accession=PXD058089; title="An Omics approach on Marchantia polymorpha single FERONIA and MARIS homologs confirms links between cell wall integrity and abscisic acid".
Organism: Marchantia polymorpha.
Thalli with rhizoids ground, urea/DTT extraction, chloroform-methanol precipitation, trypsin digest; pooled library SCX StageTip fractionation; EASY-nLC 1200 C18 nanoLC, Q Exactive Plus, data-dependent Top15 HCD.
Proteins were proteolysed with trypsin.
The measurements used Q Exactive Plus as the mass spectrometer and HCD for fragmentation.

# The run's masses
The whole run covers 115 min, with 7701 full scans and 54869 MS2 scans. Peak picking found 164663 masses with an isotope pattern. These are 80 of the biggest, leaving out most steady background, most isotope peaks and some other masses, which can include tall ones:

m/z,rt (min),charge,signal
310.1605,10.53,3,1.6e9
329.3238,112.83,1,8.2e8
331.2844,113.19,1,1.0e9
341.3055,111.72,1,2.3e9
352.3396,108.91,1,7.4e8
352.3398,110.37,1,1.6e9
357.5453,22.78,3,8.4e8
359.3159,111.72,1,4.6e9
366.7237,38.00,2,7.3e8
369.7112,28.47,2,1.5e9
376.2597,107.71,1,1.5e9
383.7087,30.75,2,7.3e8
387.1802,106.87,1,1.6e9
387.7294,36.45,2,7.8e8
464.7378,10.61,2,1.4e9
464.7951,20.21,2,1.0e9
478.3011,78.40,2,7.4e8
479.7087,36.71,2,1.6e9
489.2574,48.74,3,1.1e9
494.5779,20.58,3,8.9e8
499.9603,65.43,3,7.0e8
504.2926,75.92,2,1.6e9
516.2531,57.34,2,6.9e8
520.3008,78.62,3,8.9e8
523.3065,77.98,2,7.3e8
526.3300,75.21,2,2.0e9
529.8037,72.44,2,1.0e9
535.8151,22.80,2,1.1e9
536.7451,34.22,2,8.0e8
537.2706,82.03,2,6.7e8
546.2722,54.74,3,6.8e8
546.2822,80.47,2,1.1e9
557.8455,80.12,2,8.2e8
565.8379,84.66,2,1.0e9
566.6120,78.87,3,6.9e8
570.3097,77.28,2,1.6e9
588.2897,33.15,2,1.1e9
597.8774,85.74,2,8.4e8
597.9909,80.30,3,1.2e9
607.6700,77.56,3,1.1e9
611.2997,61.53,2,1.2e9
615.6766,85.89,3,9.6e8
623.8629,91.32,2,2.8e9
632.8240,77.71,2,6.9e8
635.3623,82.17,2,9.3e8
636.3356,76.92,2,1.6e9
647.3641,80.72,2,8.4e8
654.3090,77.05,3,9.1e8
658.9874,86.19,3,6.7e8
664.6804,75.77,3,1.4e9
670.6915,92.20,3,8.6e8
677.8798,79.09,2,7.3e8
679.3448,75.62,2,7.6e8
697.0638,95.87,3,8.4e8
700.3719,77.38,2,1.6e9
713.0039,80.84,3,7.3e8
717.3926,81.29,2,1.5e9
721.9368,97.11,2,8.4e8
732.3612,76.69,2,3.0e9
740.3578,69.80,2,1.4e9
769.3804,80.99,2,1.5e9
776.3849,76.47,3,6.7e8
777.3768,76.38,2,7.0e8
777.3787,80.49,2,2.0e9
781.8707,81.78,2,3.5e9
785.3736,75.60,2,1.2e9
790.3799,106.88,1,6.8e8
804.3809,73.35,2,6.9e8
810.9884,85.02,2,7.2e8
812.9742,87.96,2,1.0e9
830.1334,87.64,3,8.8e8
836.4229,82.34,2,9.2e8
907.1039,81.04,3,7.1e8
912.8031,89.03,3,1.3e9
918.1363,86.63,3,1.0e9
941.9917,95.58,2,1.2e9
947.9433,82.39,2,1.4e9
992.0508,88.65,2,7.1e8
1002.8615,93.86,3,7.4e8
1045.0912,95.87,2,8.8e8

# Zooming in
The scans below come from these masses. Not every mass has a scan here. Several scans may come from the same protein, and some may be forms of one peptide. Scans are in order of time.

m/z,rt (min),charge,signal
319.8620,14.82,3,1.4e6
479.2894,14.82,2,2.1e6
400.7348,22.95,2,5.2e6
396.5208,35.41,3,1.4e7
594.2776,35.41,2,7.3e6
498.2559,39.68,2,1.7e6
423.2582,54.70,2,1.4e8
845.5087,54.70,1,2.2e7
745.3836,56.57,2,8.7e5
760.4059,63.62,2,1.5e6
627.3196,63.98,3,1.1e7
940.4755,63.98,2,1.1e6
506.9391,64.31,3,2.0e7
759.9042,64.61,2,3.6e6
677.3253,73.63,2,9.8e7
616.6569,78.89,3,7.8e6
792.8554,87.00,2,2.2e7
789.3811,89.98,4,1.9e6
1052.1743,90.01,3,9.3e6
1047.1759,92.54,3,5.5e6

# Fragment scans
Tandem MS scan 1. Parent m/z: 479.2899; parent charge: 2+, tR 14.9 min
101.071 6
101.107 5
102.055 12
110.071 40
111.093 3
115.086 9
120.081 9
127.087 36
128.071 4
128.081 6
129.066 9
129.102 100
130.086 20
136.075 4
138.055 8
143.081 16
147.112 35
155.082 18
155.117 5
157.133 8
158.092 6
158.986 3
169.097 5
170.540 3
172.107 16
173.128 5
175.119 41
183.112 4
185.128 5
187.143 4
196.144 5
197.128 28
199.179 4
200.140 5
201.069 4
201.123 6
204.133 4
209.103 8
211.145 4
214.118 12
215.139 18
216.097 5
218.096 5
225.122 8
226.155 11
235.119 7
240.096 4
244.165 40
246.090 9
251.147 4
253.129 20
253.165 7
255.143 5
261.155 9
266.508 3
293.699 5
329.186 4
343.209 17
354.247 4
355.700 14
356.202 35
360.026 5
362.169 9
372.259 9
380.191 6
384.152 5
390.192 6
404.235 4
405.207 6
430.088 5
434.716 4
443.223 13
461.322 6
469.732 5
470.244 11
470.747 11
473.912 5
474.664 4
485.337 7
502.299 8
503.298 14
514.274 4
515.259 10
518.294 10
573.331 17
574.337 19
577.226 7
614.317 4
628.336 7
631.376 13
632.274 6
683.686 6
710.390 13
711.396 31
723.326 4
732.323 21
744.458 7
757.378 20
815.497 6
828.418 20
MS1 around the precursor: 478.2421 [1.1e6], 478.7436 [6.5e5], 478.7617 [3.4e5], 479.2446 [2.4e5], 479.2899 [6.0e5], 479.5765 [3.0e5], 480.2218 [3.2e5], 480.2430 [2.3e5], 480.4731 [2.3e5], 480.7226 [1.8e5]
Interpreted peaks:
147.112	y1 +K
261.155	y2 +N
518.294	y4 +KE
631.376	y5 +L
744.458	y6 +I
815.497	y7 +A
143.081	b2 +AA
214.118	b3 +A
129.102	y1-H2O
130.086	y1-NH3
115.086	a2
101.107	immonium K
102.055	immonium E
Rank 1: AAAILKENK [90%]
Protein: NADP-dependent glyceraldehyde-3-phosphate dehydrogenase (AXG93_3128s1080, A0A176WFT8)

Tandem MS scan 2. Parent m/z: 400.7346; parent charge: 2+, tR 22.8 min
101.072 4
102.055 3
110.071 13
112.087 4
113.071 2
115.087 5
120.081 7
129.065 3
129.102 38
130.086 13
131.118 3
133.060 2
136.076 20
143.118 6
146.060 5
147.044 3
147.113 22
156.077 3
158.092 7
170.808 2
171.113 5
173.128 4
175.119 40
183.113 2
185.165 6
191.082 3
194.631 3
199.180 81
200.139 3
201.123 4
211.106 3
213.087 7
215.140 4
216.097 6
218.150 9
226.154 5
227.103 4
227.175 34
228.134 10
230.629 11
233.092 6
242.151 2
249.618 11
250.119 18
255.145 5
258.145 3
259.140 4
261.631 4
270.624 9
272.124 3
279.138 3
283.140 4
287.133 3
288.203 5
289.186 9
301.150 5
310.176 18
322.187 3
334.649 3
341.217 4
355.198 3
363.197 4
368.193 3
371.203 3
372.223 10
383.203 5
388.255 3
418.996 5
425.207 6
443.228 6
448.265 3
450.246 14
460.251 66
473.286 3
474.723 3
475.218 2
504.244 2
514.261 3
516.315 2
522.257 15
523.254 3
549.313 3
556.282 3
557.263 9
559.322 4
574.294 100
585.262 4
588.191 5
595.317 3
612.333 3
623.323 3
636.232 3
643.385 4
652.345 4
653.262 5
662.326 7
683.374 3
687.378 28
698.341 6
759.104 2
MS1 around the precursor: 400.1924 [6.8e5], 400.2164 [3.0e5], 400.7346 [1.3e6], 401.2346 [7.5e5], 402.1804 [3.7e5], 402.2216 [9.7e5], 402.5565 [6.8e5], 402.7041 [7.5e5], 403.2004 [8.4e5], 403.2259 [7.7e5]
Interpreted peaks:
175.119	y1 +R
363.197	y3 +ST
460.251	y4 +P
230.629	y4++
574.294	y5 +N
687.378	y6 +L
227.175	b2 +IL
341.217	b3 +N
158.092	y1-NH3
259.140	y2-NH3
443.228	y4-NH3
556.282	y5-H2O
557.263	y5-NH3
279.138	y5-NH3++
199.180	a2
200.139	int(LN-CO)
228.134	int(LN)
112.087	immonium R-NH3
Rank 1: ILNPSTR [95%]
Protein: NADP-dependent glyceraldehyde-3-phosphate dehydrogenase (AXG93_3128s1080, A0A176WFT8)

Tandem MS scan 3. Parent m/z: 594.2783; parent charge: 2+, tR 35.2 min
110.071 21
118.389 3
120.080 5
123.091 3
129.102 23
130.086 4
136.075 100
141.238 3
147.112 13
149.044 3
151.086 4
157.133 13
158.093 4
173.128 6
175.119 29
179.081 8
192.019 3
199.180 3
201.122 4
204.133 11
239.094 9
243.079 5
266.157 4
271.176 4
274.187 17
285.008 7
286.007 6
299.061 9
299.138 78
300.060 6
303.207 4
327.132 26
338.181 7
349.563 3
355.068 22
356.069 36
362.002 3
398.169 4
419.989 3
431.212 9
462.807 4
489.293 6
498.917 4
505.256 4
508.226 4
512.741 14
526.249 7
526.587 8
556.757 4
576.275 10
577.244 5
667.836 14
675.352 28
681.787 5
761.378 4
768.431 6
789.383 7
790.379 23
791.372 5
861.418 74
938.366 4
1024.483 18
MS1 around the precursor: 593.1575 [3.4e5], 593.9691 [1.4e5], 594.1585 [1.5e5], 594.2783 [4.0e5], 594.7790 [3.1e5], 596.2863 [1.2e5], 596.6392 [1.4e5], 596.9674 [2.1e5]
Interpreted peaks:
175.119	y1 +R
489.293	y3 +WK
675.352	y5 +GE
338.181	y5++
790.379	y6 +D
861.418	y7 +A
431.212	y7++
1024.483	y8 +Y
512.741	y8++
327.132	b2 +YY
398.169	b3 +A
158.093	y1-NH3
299.138	a2
136.075	immonium Y
Rank 1: YYADGEWKR [99%]
Protein: NADP-dependent glyceraldehyde-3-phosphate dehydrogenase (AXG93_3128s1080, A0A176WFT8)

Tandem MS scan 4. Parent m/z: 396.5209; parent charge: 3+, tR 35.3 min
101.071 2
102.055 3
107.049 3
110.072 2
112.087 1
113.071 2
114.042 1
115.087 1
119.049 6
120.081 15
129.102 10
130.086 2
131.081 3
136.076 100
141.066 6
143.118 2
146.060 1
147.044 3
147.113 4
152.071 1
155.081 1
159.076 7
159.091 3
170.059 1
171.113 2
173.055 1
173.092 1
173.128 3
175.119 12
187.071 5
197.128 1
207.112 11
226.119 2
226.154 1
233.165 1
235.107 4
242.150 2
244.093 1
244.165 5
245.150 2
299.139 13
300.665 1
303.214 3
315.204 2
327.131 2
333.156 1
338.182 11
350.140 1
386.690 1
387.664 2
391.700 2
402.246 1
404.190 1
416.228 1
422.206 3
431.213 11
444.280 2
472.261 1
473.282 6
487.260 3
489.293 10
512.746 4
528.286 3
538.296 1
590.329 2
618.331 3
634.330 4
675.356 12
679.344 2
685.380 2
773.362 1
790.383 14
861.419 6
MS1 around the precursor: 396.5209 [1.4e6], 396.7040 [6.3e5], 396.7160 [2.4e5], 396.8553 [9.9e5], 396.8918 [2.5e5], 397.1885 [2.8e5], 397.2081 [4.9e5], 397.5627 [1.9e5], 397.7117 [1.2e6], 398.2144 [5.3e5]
The same neutral mass as scan 3, at another charge and at about the same time. Recurring here: scan 3's y1, y3, y5, y5++, y6, y7, y7++ and y8++.
Interpreted peaks:
175.119	y1 +R
303.214	y2 +K
489.293	y3 +W
245.150	y3++
618.331	y4 +E
675.356	y5 +G
338.182	y5++
790.383	y6 +D
861.419	y7 +A
431.213	y7++
512.746	y8++ +Y
327.131	b2 +YY
472.261	y3-NH3
300.665	y4-H2O++
773.362	y6-NH3
386.690	y6-H2O++
422.206	y7-H2O++
299.139	a2
159.076	int(AD-CO)
173.055	int(DG)
187.071	int(AD)
207.112	int(YA-CO)
235.107	int(YA)
244.093	int(ADG)
102.055	immonium E
112.087	immonium R-NH3
136.076	immonium Y
159.091	immonium W
Rank 1: YYADGEWKR [99%]
Protein: NADP-dependent glyceraldehyde-3-phosphate dehydrogenase (AXG93_3128s1080, A0A176WFT8)

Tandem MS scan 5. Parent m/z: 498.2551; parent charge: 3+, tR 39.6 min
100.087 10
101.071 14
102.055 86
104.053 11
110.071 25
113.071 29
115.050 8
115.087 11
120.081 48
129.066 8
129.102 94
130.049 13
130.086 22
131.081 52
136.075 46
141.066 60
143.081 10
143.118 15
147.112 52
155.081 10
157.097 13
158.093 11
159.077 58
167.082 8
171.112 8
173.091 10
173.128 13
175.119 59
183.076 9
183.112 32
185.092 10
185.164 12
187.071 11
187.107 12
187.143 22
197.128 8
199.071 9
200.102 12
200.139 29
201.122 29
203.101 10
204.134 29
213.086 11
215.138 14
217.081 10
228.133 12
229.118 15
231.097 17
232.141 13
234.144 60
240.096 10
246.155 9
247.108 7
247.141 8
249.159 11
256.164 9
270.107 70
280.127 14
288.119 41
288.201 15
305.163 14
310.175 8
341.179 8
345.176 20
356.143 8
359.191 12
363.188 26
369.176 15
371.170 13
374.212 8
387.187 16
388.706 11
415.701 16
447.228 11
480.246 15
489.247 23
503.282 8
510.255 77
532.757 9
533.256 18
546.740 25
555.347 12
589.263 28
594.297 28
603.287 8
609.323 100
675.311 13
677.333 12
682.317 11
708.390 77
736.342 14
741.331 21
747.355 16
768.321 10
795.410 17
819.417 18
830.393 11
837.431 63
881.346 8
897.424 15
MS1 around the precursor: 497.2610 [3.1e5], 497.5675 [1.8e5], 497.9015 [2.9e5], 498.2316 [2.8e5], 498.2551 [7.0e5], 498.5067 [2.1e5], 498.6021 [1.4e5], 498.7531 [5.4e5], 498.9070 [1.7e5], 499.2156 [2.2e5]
Interpreted peaks: no ion series assigned
Rank 1: no peptide assigned

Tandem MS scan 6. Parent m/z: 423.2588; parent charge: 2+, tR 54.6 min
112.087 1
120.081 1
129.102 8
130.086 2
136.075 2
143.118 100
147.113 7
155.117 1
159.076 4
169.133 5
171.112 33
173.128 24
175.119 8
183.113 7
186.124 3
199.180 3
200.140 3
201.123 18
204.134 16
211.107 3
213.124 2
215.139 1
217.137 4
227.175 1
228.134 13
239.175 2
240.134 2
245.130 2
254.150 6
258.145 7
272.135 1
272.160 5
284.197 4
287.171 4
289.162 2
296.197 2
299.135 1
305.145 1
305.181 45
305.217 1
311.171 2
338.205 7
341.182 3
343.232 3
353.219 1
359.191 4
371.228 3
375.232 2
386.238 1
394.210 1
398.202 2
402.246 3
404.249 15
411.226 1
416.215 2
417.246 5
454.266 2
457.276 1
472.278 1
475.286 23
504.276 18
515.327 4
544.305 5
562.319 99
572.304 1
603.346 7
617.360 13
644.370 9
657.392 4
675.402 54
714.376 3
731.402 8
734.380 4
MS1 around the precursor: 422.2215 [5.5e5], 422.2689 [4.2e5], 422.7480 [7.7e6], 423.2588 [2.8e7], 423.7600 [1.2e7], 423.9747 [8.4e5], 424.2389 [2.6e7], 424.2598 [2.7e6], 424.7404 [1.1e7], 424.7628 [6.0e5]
Interpreted peaks:
147.113	y1 +K
204.134	y2 +G
305.181	y3 +T
404.249	y4 +V
475.286	y5 +A
562.319	y6 +S
675.402	y7 +I
338.205	y7++
171.112	b2 +GL
284.197	b3 +I
371.228	b4 +S
129.102	y1-H2O
130.086	y1-NH3
186.124	y2-H2O
287.171	y3-H2O
386.238	y4-H2O
457.276	y5-H2O
544.305	y6-H2O
657.392	y7-H2O
353.219	b4-H2O
143.118	a2
343.232	a4
159.076	int(SA)
173.128	int(IS-CO)
183.113	int(IS-H2O)
199.180	int(LI-CO)
201.123	int(IS)
227.175	int(LI)
240.134	int(SAV-H2O)
254.150	int(ISA-H2O)
258.145	int(SAV)
272.160	int(ISA)
359.191	int(SAVT)
Rank 1: GLISAVTGK [99%]
Protein: NADP-dependent glyceraldehyde-3-phosphate dehydrogenase (AXG93_3128s1080, A0A176WFT8)
Another precursor seems to contribute: LMVELSR [z=2] - y1 175.119, b2 245.130, y3 375.232, y4 504.276, y5 603.346, y6 734.380

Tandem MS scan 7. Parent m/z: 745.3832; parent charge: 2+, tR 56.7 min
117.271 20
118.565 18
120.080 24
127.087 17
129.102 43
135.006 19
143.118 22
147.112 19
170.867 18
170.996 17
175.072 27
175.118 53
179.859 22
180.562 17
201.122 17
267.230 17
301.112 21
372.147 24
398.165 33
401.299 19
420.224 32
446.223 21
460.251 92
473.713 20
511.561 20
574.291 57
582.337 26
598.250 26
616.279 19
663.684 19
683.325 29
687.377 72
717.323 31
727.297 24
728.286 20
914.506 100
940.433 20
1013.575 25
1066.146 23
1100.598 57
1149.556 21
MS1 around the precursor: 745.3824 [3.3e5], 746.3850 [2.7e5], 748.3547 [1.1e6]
Relative to scan 2, the neutral mass is about 689.30 Da heavier. Recurring here: scan 2's y1, y4, y5 and y6.
Interpreted peaks:
175.118	y1 +R
460.251	y4 +PST
574.291	y5 +N
687.377	y6 +L
914.506	y8 +NI
1013.575	y9 +V
1100.598	y10 +S
175.072	b2 +SS
301.112	b4-H2O
372.147	b5-H2O
Rank 1: SSSGASVNILNPSTR [99%]
Protein: NADP-dependent glyceraldehyde-3-phosphate dehydrogenase (AXG93_3128s1080, A0A176WFT8)

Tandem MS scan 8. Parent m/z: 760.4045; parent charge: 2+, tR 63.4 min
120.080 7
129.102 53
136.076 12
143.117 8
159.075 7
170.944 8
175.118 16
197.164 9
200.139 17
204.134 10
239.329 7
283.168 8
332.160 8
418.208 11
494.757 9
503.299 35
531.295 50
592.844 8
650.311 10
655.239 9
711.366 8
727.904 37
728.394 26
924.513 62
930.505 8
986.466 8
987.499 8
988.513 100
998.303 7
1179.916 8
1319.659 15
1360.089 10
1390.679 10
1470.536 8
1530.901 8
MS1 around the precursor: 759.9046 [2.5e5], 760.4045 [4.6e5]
Interpreted peaks:
204.134	y2 +GK
650.311	y6
988.513	y9 +PLQ
494.757	y9++
1319.659	y12 +SMI
1390.679	y13 +A
200.139	b2 +KA
418.208	b4 +SM
531.295	b5 +I
129.102	y1-H2O
924.513	y9-CH4SO
503.299	a5
727.904	precursor-CH4SO++
332.160	int(SMI)
Rank 1: KASMIPLQM[Oxidation]ELGGK at M+1 [90%]
Protein: NADP-dependent glyceraldehyde-3-phosphate dehydrogenase (AXG93_3128s1080, A0A176WFT8)

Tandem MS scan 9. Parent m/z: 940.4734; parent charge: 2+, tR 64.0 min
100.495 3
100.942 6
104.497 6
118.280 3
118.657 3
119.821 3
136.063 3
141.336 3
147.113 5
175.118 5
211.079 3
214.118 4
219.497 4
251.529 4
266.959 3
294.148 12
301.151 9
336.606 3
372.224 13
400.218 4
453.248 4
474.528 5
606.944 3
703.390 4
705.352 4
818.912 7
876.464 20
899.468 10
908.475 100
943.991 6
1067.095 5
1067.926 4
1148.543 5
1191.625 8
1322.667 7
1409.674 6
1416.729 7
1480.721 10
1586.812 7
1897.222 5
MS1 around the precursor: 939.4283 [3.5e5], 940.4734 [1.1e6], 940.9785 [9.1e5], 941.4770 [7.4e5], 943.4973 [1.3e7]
Interpreted peaks:
147.113	y1 +K
294.148	y2 +M[Oxidation]
1191.625	y10
1322.667	y11 +M
1409.674	y12 +S
705.352	y12++
1480.721	y13 +A
818.912	y15++ +GV
301.151	b4
400.218	b5 +V
1148.543	b12
1586.812	b16
1416.729	y13-CH4SO
453.248	b6-H2O
372.224	a5
908.475	precursor-CH4SO++
214.118	int(GVG)
Rank 1: SGVGVASMGVM[Oxidation]RPELVM[Oxidation]K [95%]
Protein: V-type proton ATPase proteolipid subunit (AXG93_2912s1220, A0A176WHP4)

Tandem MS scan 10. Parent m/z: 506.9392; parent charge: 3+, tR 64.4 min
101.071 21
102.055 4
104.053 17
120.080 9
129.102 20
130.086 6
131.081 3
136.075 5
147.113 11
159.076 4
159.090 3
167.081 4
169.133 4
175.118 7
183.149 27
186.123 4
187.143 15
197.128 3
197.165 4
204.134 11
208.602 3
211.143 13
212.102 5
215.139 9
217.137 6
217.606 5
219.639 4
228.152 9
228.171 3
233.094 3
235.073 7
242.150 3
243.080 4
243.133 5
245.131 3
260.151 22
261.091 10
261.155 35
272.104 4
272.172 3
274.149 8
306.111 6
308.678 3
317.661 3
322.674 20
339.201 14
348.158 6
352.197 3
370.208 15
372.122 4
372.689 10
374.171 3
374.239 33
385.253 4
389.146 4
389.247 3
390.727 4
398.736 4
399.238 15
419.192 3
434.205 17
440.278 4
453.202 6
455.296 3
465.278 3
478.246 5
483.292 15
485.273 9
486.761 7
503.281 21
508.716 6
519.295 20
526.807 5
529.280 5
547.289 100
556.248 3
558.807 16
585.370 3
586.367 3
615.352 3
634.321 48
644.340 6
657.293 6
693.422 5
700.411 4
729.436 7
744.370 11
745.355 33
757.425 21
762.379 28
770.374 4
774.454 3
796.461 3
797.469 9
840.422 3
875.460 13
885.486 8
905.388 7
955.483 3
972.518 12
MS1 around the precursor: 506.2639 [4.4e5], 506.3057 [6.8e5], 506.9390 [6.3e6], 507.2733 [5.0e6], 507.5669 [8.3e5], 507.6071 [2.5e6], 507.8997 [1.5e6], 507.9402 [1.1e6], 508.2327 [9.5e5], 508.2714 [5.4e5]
Interpreted peaks:
147.113	y1 +K
204.134	y2 +G
261.155	y3 +G
131.081	y3++
374.239	y4 +L
503.281	y5 +E
634.321	y6 +M
317.661	y6++
762.379	y7 +Q
875.460	y8 +L
972.518	y9 +P
486.761	y9++
434.205	b4
217.606	b4++
547.289	b5 +I
274.149	b5++
644.340	b6 +P
322.674	b6++
757.425	b7 +L
885.486	b8 +Q
129.102	y1-H2O
130.086	y1-NH3
186.123	y2-H2O
485.273	y5-H2O
744.370	y7-H2O
745.355	y7-NH3
372.689	y7-H2O++
955.483	y9-NH3
478.246	y9-NH3++
208.602	b4-H2O++
483.292	b5-CH4SO
529.280	b5-H2O
370.208	b7-H2O++
519.295	a5
159.076	int(AS)
183.149	int(IP-CO)
211.143	int(IP)
215.139	int(EL-CO)
233.094	int(ME-CO)
235.073	int(SM[Oxidation])
242.150	int(LQ)
243.080	int(ME-H2O)
243.133	int(EL)
261.091	int(ME)
306.111	int(ASM[Oxidation])
339.201	int(PLQ)
348.158	int(SM[Oxidation]I)
374.171	int(MEL)
389.146	int(QME)
419.192	int(ASM[Oxidation]I)
101.071	immonium Q
102.055	immonium E
104.053	immonium M
Rank 1: KASM[Oxidation]IPLQMELGGK [99%]
Protein: NADP-dependent glyceraldehyde-3-phosphate dehydrogenase (AXG93_3128s1080, A0A176WFT8)

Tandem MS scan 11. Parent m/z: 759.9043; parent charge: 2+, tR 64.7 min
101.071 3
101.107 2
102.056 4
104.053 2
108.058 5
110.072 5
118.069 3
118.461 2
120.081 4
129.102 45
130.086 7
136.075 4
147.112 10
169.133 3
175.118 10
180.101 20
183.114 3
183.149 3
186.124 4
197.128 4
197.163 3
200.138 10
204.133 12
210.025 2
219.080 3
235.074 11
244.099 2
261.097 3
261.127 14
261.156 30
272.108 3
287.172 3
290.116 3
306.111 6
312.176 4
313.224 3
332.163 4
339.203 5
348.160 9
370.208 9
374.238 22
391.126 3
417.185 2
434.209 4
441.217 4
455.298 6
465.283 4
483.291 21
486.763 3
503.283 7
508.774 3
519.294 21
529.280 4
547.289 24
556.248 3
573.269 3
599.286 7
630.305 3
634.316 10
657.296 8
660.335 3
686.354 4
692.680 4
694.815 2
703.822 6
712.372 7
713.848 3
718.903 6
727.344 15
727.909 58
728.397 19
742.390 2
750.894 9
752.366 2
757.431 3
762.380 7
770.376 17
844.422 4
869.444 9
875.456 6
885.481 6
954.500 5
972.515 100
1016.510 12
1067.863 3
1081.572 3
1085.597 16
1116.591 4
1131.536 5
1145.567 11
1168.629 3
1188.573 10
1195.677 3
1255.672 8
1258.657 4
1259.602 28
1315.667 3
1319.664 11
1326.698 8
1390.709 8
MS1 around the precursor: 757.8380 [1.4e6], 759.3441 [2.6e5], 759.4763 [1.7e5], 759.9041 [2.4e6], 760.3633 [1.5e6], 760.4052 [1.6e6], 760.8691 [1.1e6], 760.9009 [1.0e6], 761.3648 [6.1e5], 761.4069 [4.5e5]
Same neutral mass as scan 10, in a different charge state and at about the same time. Shared peaks include that scan's y3, y4, y5, y6, y7, y8, y9 and y9++.
Interpreted peaks:
147.112	y1 +K
204.133	y2 +G
261.156	y3 +G
374.238	y4 +L
503.283	y5 +E
634.316	y6 +M
762.380	y7 +Q
875.456	y8 +L
972.515	y9 +P
486.763	y9++
1085.597	y10 +I
1319.664	y12 +SM[Oxidation]
660.335	y12++
1390.709	y13 +A
200.138	b2 +KA
287.172	b3 +S
434.209	b4 +M[Oxidation]
547.289	b5 +I
757.431	b7 +PL
885.481	b8 +Q
1016.510	b9 +M
508.774	b9++
1145.567	b10 +E
1258.657	b11 +L
1315.667	b12 +G
129.102	y1-H2O
130.086	y1-NH3
186.124	y2-H2O
954.500	y9-H2O
1168.629	y11-CH4SO
1255.672	y12-CH4SO
1326.698	y13-CH4SO
183.114	b2-NH3
417.185	b4-NH3
483.291	b5-CH4SO
529.280	b5-H2O
370.208	b7-H2O++
1081.572	b10-CH4SO
101.107	a1
519.294	a5
750.894	precursor-H2O++
235.074	int(SM[Oxidation])
306.111	int(ASM[Oxidation])
339.203	int(PLQ)
348.160	int(SM[Oxidation]I)
599.286	int(PLQME)
712.372	int(PLQMEL)
101.071	immonium Q
102.056	immonium E
104.053	immonium M
Rank 1: KASM[Oxidation]IPLQMELGGK [99%]
Protein: NADP-dependent glyceraldehyde-3-phosphate dehydrogenase (AXG93_3128s1080, A0A176WFT8)
Another precursor seems to contribute: IM[Oxidation]AGDFVLTDEHR [z=2] - y1 175.118, b2 261.127, y2 312.176, b3 332.163, y3 441.217, y4 556.248, y5 657.296, y6 770.376, y7 869.444, y9 1131.536, y11 1259.602

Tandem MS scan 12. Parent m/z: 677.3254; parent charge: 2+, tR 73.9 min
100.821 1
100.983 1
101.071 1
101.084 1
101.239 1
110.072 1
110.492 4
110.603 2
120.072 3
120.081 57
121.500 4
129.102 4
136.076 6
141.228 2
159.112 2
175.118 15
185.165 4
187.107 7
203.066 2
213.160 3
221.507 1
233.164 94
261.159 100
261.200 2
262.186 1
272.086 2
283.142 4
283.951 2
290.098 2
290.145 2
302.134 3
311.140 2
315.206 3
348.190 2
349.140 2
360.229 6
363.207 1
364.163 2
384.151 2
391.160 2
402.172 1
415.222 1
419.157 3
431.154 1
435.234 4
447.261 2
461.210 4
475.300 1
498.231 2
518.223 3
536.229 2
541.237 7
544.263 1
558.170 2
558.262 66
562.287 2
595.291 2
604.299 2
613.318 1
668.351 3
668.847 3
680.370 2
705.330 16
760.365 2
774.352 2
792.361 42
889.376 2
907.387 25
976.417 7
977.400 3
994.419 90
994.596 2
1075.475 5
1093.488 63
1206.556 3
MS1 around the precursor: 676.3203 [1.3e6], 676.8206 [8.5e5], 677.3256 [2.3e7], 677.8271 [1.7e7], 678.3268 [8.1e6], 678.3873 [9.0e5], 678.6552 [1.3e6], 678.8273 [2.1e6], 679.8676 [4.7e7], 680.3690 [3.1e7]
Interpreted peaks:
175.118	y1 +R
290.145	y2 +D
461.210	y4 +GN
558.262	y5 +P
705.330	y6 +F
792.361	y7 +S
907.387	y8 +D
994.419	y9 +S
1093.488	y10 +V
261.159	b2 +FL
360.229	b3 +V
447.261	b4 +S
562.287	b5 +D
541.237	y5-NH3
774.352	y7-H2O
889.376	y8-H2O
976.417	y9-H2O
977.400	y9-NH3
1075.475	y10-H2O
233.164	a2
159.112	int(VS-CO)
185.165	int(LV-CO)
187.107	int(VS)
203.066	int(SD)
213.160	int(LV)
272.086	int(SDS-H2O)
290.098	int(SDS)
302.134	int(VSD)
384.151	int(PGND)
120.081	immonium F
Rank 1: FLVSDSFPGNDR [99%]
Protein: NADP-dependent glyceraldehyde-3-phosphate dehydrogenase (AXG93_3128s1080, A0A176WFT8)

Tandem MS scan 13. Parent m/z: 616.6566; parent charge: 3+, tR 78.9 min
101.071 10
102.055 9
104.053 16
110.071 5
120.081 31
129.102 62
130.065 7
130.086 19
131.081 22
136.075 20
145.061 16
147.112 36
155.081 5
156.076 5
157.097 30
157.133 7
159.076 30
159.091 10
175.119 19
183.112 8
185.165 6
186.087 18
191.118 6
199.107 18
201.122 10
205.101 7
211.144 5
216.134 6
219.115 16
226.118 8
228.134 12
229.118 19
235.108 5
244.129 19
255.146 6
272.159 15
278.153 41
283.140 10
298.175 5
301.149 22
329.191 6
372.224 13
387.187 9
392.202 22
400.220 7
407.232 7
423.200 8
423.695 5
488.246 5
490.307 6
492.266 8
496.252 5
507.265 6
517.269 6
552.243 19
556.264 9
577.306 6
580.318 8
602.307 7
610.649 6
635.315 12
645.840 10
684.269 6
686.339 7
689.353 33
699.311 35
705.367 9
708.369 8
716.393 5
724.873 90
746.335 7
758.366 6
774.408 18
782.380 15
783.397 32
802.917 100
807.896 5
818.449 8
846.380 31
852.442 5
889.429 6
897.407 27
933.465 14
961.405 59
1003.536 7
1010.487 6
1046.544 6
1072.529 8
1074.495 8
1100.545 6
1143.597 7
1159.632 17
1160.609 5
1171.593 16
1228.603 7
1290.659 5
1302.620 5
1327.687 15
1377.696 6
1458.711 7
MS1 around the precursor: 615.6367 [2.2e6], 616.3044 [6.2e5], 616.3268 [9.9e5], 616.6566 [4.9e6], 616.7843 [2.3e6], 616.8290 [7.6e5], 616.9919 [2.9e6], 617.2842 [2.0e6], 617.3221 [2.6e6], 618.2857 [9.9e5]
Compared with scan 9, the neutral mass is about 31.98 Da lighter. Shared peaks include that scan's b4, b5 and y1. Shifted by that mass, divided by the ion's charge: scan 9's y10 to 1159.632, y11 to 1290.659, y12 to 1377.696, y12++ to 689.353, y15++ to 802.917.
Interpreted peaks:
147.112	y1 +K
278.153	y2 +M
490.307	y4 +LV
716.393	y6 +PE
1003.536	y8 +MR
1159.632	y10 +GV
580.318	y10++
1290.659	y11 +M
645.840	y11++
1377.696	y12 +S
689.353	y12++
724.873	y13++ +A
774.408	y14++ +V
802.917	y15++ +G
852.442	y16++ +V
145.061	b2 +SG
244.129	b3 +V
301.149	b4 +G
400.220	b5 +V
129.102	y1-H2O
130.086	y1-NH3
226.118	b3-H2O
283.140	b4-H2O
216.134	a3
372.224	a5
610.649	precursor-H2O+++
228.134	int(GVA)
102.055	immonium E
104.053	immonium M
Rank 1: SGVGVASMGVMRPELVMK [99%]
Protein: V-type proton ATPase proteolipid subunit (AXG93_2912s1220, A0A176WHP4)

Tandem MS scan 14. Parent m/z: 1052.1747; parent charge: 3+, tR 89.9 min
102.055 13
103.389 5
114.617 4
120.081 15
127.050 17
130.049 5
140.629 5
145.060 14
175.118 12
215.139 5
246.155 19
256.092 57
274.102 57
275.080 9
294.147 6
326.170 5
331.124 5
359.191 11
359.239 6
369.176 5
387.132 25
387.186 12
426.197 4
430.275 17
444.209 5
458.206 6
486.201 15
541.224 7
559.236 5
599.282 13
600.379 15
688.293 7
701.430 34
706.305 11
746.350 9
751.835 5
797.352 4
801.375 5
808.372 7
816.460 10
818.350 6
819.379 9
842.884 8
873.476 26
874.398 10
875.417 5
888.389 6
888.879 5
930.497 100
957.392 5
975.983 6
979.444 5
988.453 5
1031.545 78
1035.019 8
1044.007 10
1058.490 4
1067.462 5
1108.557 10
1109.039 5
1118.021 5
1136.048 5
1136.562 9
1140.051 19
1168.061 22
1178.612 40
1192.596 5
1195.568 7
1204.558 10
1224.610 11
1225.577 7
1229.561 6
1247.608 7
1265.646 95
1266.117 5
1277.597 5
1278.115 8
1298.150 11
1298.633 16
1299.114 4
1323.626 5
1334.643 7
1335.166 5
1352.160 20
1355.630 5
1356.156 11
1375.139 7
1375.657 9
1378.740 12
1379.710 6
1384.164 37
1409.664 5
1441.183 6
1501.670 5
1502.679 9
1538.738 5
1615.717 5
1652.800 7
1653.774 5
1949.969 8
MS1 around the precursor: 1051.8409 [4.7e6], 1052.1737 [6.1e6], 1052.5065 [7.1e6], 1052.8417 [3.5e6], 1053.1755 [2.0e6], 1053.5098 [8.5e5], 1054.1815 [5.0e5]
Interpreted peaks:
175.118	y1 +R
246.155	y2 +A
359.239	y3 +I
430.275	y4 +A
600.379	y6 +GI
701.430	y7 +T
816.460	y8 +D
873.476	y9 +G
930.497	y10 +G
1031.545	y11 +T
1178.612	y12 +F
1265.646	y13 +S
1378.740	y14 +I
1538.738	y15 +C[Carbamidomethyl]
1652.800	y16 +N
1949.969	y19 +PTV
1044.007	y20++ +H
1168.061	y22++ +TM[Oxidation]
1224.610	y23++ +L
1298.150	y24++ +F
1355.630	y25++ +D
1384.164	y26++ +G
145.060	b2 +GS
274.102	b3 +E
387.186	b4 +I
444.209	b5 +G
559.236	b6 +D
706.305	b7 +F
819.379	b8 +L
1067.462	b10 +TM[Oxidation]
1501.670	b14
1615.717	b15 +N
808.372	b15++
888.389	b16++ +C[Carbamidomethyl]
988.453	b18++ +IS
1035.019	y20-H2O++
1109.039	y21-NH3++
1192.596	y23-CH4SO++
1352.160	y26-CH4SO++
1375.139	y26-H2O++
1375.657	y26-NH3++
127.050	b2-H2O
256.092	b3-H2O
369.176	b4-H2O
426.197	b5-H2O
541.224	b6-H2O
688.293	b7-H2O
801.375	b8-H2O
979.444	b18-H2O++
359.191	a4
215.139	int(LT)
275.080	int(NC[Carbamidomethyl])
331.124	int(TGGD)
102.055	immonium E
120.081	immonium F
1502.679	b14 13C
Rank 1: GSEIGDFLTM[Oxidation]HPTVNC[Carbamidomethyl]ISFTGGDTGIAIAR at M+1 [98%]
Protein: NADP-dependent glyceraldehyde-3-phosphate dehydrogenase (AXG93_3128s1080, A0A176WFT8)

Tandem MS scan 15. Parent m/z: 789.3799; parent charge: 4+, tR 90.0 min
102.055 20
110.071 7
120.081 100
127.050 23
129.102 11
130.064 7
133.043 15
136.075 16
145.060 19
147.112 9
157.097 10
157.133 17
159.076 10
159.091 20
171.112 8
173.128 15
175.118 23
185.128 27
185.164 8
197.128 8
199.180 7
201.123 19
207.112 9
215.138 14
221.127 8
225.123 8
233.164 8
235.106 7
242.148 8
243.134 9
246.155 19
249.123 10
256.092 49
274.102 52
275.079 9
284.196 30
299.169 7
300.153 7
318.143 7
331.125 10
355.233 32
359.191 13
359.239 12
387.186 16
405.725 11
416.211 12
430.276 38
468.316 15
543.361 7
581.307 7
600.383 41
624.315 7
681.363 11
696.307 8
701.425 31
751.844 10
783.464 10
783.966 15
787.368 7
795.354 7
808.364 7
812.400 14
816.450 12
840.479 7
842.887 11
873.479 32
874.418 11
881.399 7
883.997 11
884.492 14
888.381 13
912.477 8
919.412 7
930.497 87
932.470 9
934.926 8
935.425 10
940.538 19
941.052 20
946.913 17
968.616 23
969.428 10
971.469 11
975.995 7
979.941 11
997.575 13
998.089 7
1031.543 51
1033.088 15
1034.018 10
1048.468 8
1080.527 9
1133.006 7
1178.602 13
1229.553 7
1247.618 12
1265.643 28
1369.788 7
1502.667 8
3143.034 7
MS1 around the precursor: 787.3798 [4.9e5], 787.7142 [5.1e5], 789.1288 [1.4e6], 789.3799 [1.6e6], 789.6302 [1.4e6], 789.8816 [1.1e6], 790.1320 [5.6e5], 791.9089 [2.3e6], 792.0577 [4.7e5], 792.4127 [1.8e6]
Interpreted peaks:
175.118	y1 +R
246.155	y2 +A
359.239	y3 +I
430.276	y4 +A
543.361	y5 +I
600.383	y6 +G
701.425	y7 +T
816.450	y8 +D
873.479	y9 +G
930.497	y10 +G
1031.543	y11 +T
1178.602	y12 +F
1265.643	y13 +S
145.060	b2 +GS
274.102	b3 +E
387.186	b4 +I
808.364	b15++
888.381	b16++ +C[Carbamidomethyl]
912.477	y10-H2O
624.315	y13-H2O++
127.050	b2-H2O
256.092	b3-H2O
359.191	a4
157.133	int(IA-CO)
159.076	int(TG)
171.112	int(IG)
173.128	int(TV-CO)
185.128	int(IA)
197.128	int(LT-H2O)
201.123	int(TV)
207.112	int(SF-CO)
215.138	int(LT)
221.127	int(FT-CO)
225.123	int(EI-H2O)
235.106	int(SF)
242.148	int(GIA)
243.134	int(EI)
249.123	int(FT)
275.079	int(NC[Carbamidomethyl])
300.153	int(EIG)
331.125	int(TGGD)
355.233	int(GIAI)
102.055	immonium E
110.071	immonium H
120.081	immonium F
133.043	immonium C(cam)
Rank 1: GSEIGDFLTM[Oxidation]HPTVNC[Carbamidomethyl]ISFTGGDTGIAIAR at M+1 [85%] / GSEIGDFLTMH[Oxidation]PTVNC[Carbamidomethyl]ISFTGGDTGIAIAR at M+1 [10%]
Protein: NADP-dependent glyceraldehyde-3-phosphate dehydrogenase (AXG93_3128s1080, A0A176WFT8)

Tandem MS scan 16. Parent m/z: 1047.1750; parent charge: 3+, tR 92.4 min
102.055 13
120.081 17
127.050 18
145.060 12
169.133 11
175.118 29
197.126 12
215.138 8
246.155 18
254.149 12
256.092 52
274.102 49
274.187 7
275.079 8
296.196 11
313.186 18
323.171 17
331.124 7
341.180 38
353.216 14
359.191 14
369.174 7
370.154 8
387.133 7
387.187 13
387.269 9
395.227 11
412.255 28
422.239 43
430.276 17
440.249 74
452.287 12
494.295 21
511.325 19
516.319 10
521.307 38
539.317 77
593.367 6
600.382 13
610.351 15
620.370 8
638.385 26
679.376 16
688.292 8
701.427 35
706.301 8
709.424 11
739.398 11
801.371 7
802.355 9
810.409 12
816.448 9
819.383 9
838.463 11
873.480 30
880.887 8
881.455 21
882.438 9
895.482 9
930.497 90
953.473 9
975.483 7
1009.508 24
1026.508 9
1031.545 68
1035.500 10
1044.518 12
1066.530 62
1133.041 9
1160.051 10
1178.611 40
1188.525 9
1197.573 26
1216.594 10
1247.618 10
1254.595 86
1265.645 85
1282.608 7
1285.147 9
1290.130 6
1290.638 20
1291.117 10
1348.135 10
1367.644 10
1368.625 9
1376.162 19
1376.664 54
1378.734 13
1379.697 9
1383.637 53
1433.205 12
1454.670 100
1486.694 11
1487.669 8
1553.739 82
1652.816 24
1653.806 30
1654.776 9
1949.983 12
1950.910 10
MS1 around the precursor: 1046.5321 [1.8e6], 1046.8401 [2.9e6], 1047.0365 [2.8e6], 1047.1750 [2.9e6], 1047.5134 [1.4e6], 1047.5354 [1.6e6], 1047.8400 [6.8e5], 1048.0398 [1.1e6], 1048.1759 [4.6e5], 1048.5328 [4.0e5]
Interpreted peaks:
175.118	y1 +R
246.155	y2 +A
430.276	y4 +AI
600.382	y6 +GI
701.427	y7 +T
816.448	y8 +D
873.480	y9 +G
930.497	y10 +G
1031.545	y11 +T
1178.611	y12 +F
1265.645	y13 +S
1378.734	y14 +I
1652.816	y16 +NC[Carbamidomethyl]
1949.983	y19 +PTV
975.483	y19++
1160.051	y22++ +TMH
1216.594	y23++ +L
1290.130	y24++ +F
1376.162	y26++ +GD
145.060	b2 +GS
274.102	b3 +E
387.187	b4 +I
706.301	b7 +GDF
819.383	b8 +L
1188.525	b11 +TMH
1247.618	y13-H2O
1035.500	y20-NH3++
1367.644	y26-NH3++
127.050	b2-H2O
256.092	b3-H2O
369.174	b4-H2O
688.292	b7-H2O
801.371	b8-H2O
1368.625	b13-H2O
359.191	a4
331.124	int(TGGD)
370.154	int(TMH)
102.055	immonium E
120.081	immonium F
1290.638	y24++ 13C
1376.664	y26++ 13C
1653.806	y16 13C
Rank 1: GSEIGDFLTMHPTVNC[Carbamidomethyl]ISFTGGDTGIAIAR at M+2 [98%]
Protein: NADP-dependent glyceraldehyde-3-phosphate dehydrogenase (AXG93_3128s1080, A0A176WFT8)

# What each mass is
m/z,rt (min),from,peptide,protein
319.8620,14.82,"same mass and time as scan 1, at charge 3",AAAILKENK,NADP-dependent glyceraldehyde-3-phosphate dehydrogenase (A0A176WFT8)
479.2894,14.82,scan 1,AAAILKENK,NADP-dependent glyceraldehyde-3-phosphate dehydrogenase (A0A176WFT8)
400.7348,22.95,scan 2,ILNPSTR,NADP-dependent glyceraldehyde-3-phosphate dehydrogenase (A0A176WFT8)
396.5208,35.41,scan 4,YYADGEWKR,NADP-dependent glyceraldehyde-3-phosphate dehydrogenase (A0A176WFT8)
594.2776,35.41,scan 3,YYADGEWKR,NADP-dependent glyceraldehyde-3-phosphate dehydrogenase (A0A176WFT8)
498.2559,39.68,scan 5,unknown,-
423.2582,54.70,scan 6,GLISAVTGK,NADP-dependent glyceraldehyde-3-phosphate dehydrogenase (A0A176WFT8)
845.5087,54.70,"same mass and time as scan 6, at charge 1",GLISAVTGK,NADP-dependent glyceraldehyde-3-phosphate dehydrogenase (A0A176WFT8)
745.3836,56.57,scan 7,SSSGASVNILNPSTR,NADP-dependent glyceraldehyde-3-phosphate dehydrogenase (A0A176WFT8)
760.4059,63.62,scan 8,KASMIPLQM[Oxidation]ELGGK at M+1,NADP-dependent glyceraldehyde-3-phosphate dehydrogenase (A0A176WFT8)
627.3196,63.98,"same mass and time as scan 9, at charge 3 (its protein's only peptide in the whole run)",SGVGVASMGVM[Oxidation]RPELVM[Oxidation]K,V-type proton ATPase proteolipid subunit (A0A176WHP4) (rests on one peptide)
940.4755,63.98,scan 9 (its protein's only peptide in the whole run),SGVGVASMGVM[Oxidation]RPELVM[Oxidation]K,V-type proton ATPase proteolipid subunit (A0A176WHP4) (rests on one peptide)
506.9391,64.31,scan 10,KASM[Oxidation]IPLQMELGGK,NADP-dependent glyceraldehyde-3-phosphate dehydrogenase (A0A176WFT8)
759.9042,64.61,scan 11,KASM[Oxidation]IPLQMELGGK,NADP-dependent glyceraldehyde-3-phosphate dehydrogenase (A0A176WFT8)
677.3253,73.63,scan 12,FLVSDSFPGNDR,NADP-dependent glyceraldehyde-3-phosphate dehydrogenase (A0A176WFT8)
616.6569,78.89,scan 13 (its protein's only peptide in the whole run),SGVGVASMGVMRPELVMK,V-type proton ATPase proteolipid subunit (A0A176WHP4) (rests on one peptide)
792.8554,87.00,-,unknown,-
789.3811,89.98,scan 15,GSEIGDFLTM[Oxidation]HPTVNC[Carbamidomethyl]ISFTGGDTGIAIAR at M+1 (site uncertain),NADP-dependent glyceraldehyde-3-phosphate dehydrogenase (A0A176WFT8)
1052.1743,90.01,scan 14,GSEIGDFLTM[Oxidation]HPTVNC[Carbamidomethyl]ISFTGGDTGIAIAR at M+1,NADP-dependent glyceraldehyde-3-phosphate dehydrogenase (A0A176WFT8)
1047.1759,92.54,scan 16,GSEIGDFLTMHPTVNC[Carbamidomethyl]ISFTGGDTGIAIAR at M+2,NADP-dependent glyceraldehyde-3-phosphate dehydrogenase (A0A176WFT8)

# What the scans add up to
- Scans 1, 2, 3, 4, 6, 7, 8, 10, 11, 12, 14, 15 and 16: 8 peptides of NADP-dependent glyceraldehyde-3-phosphate dehydrogenase (AXG93_3128s1080, A0A176WFT8). These scans cover residues 18-41, 84-92, 137-148 and 216-268 of its 661 residues.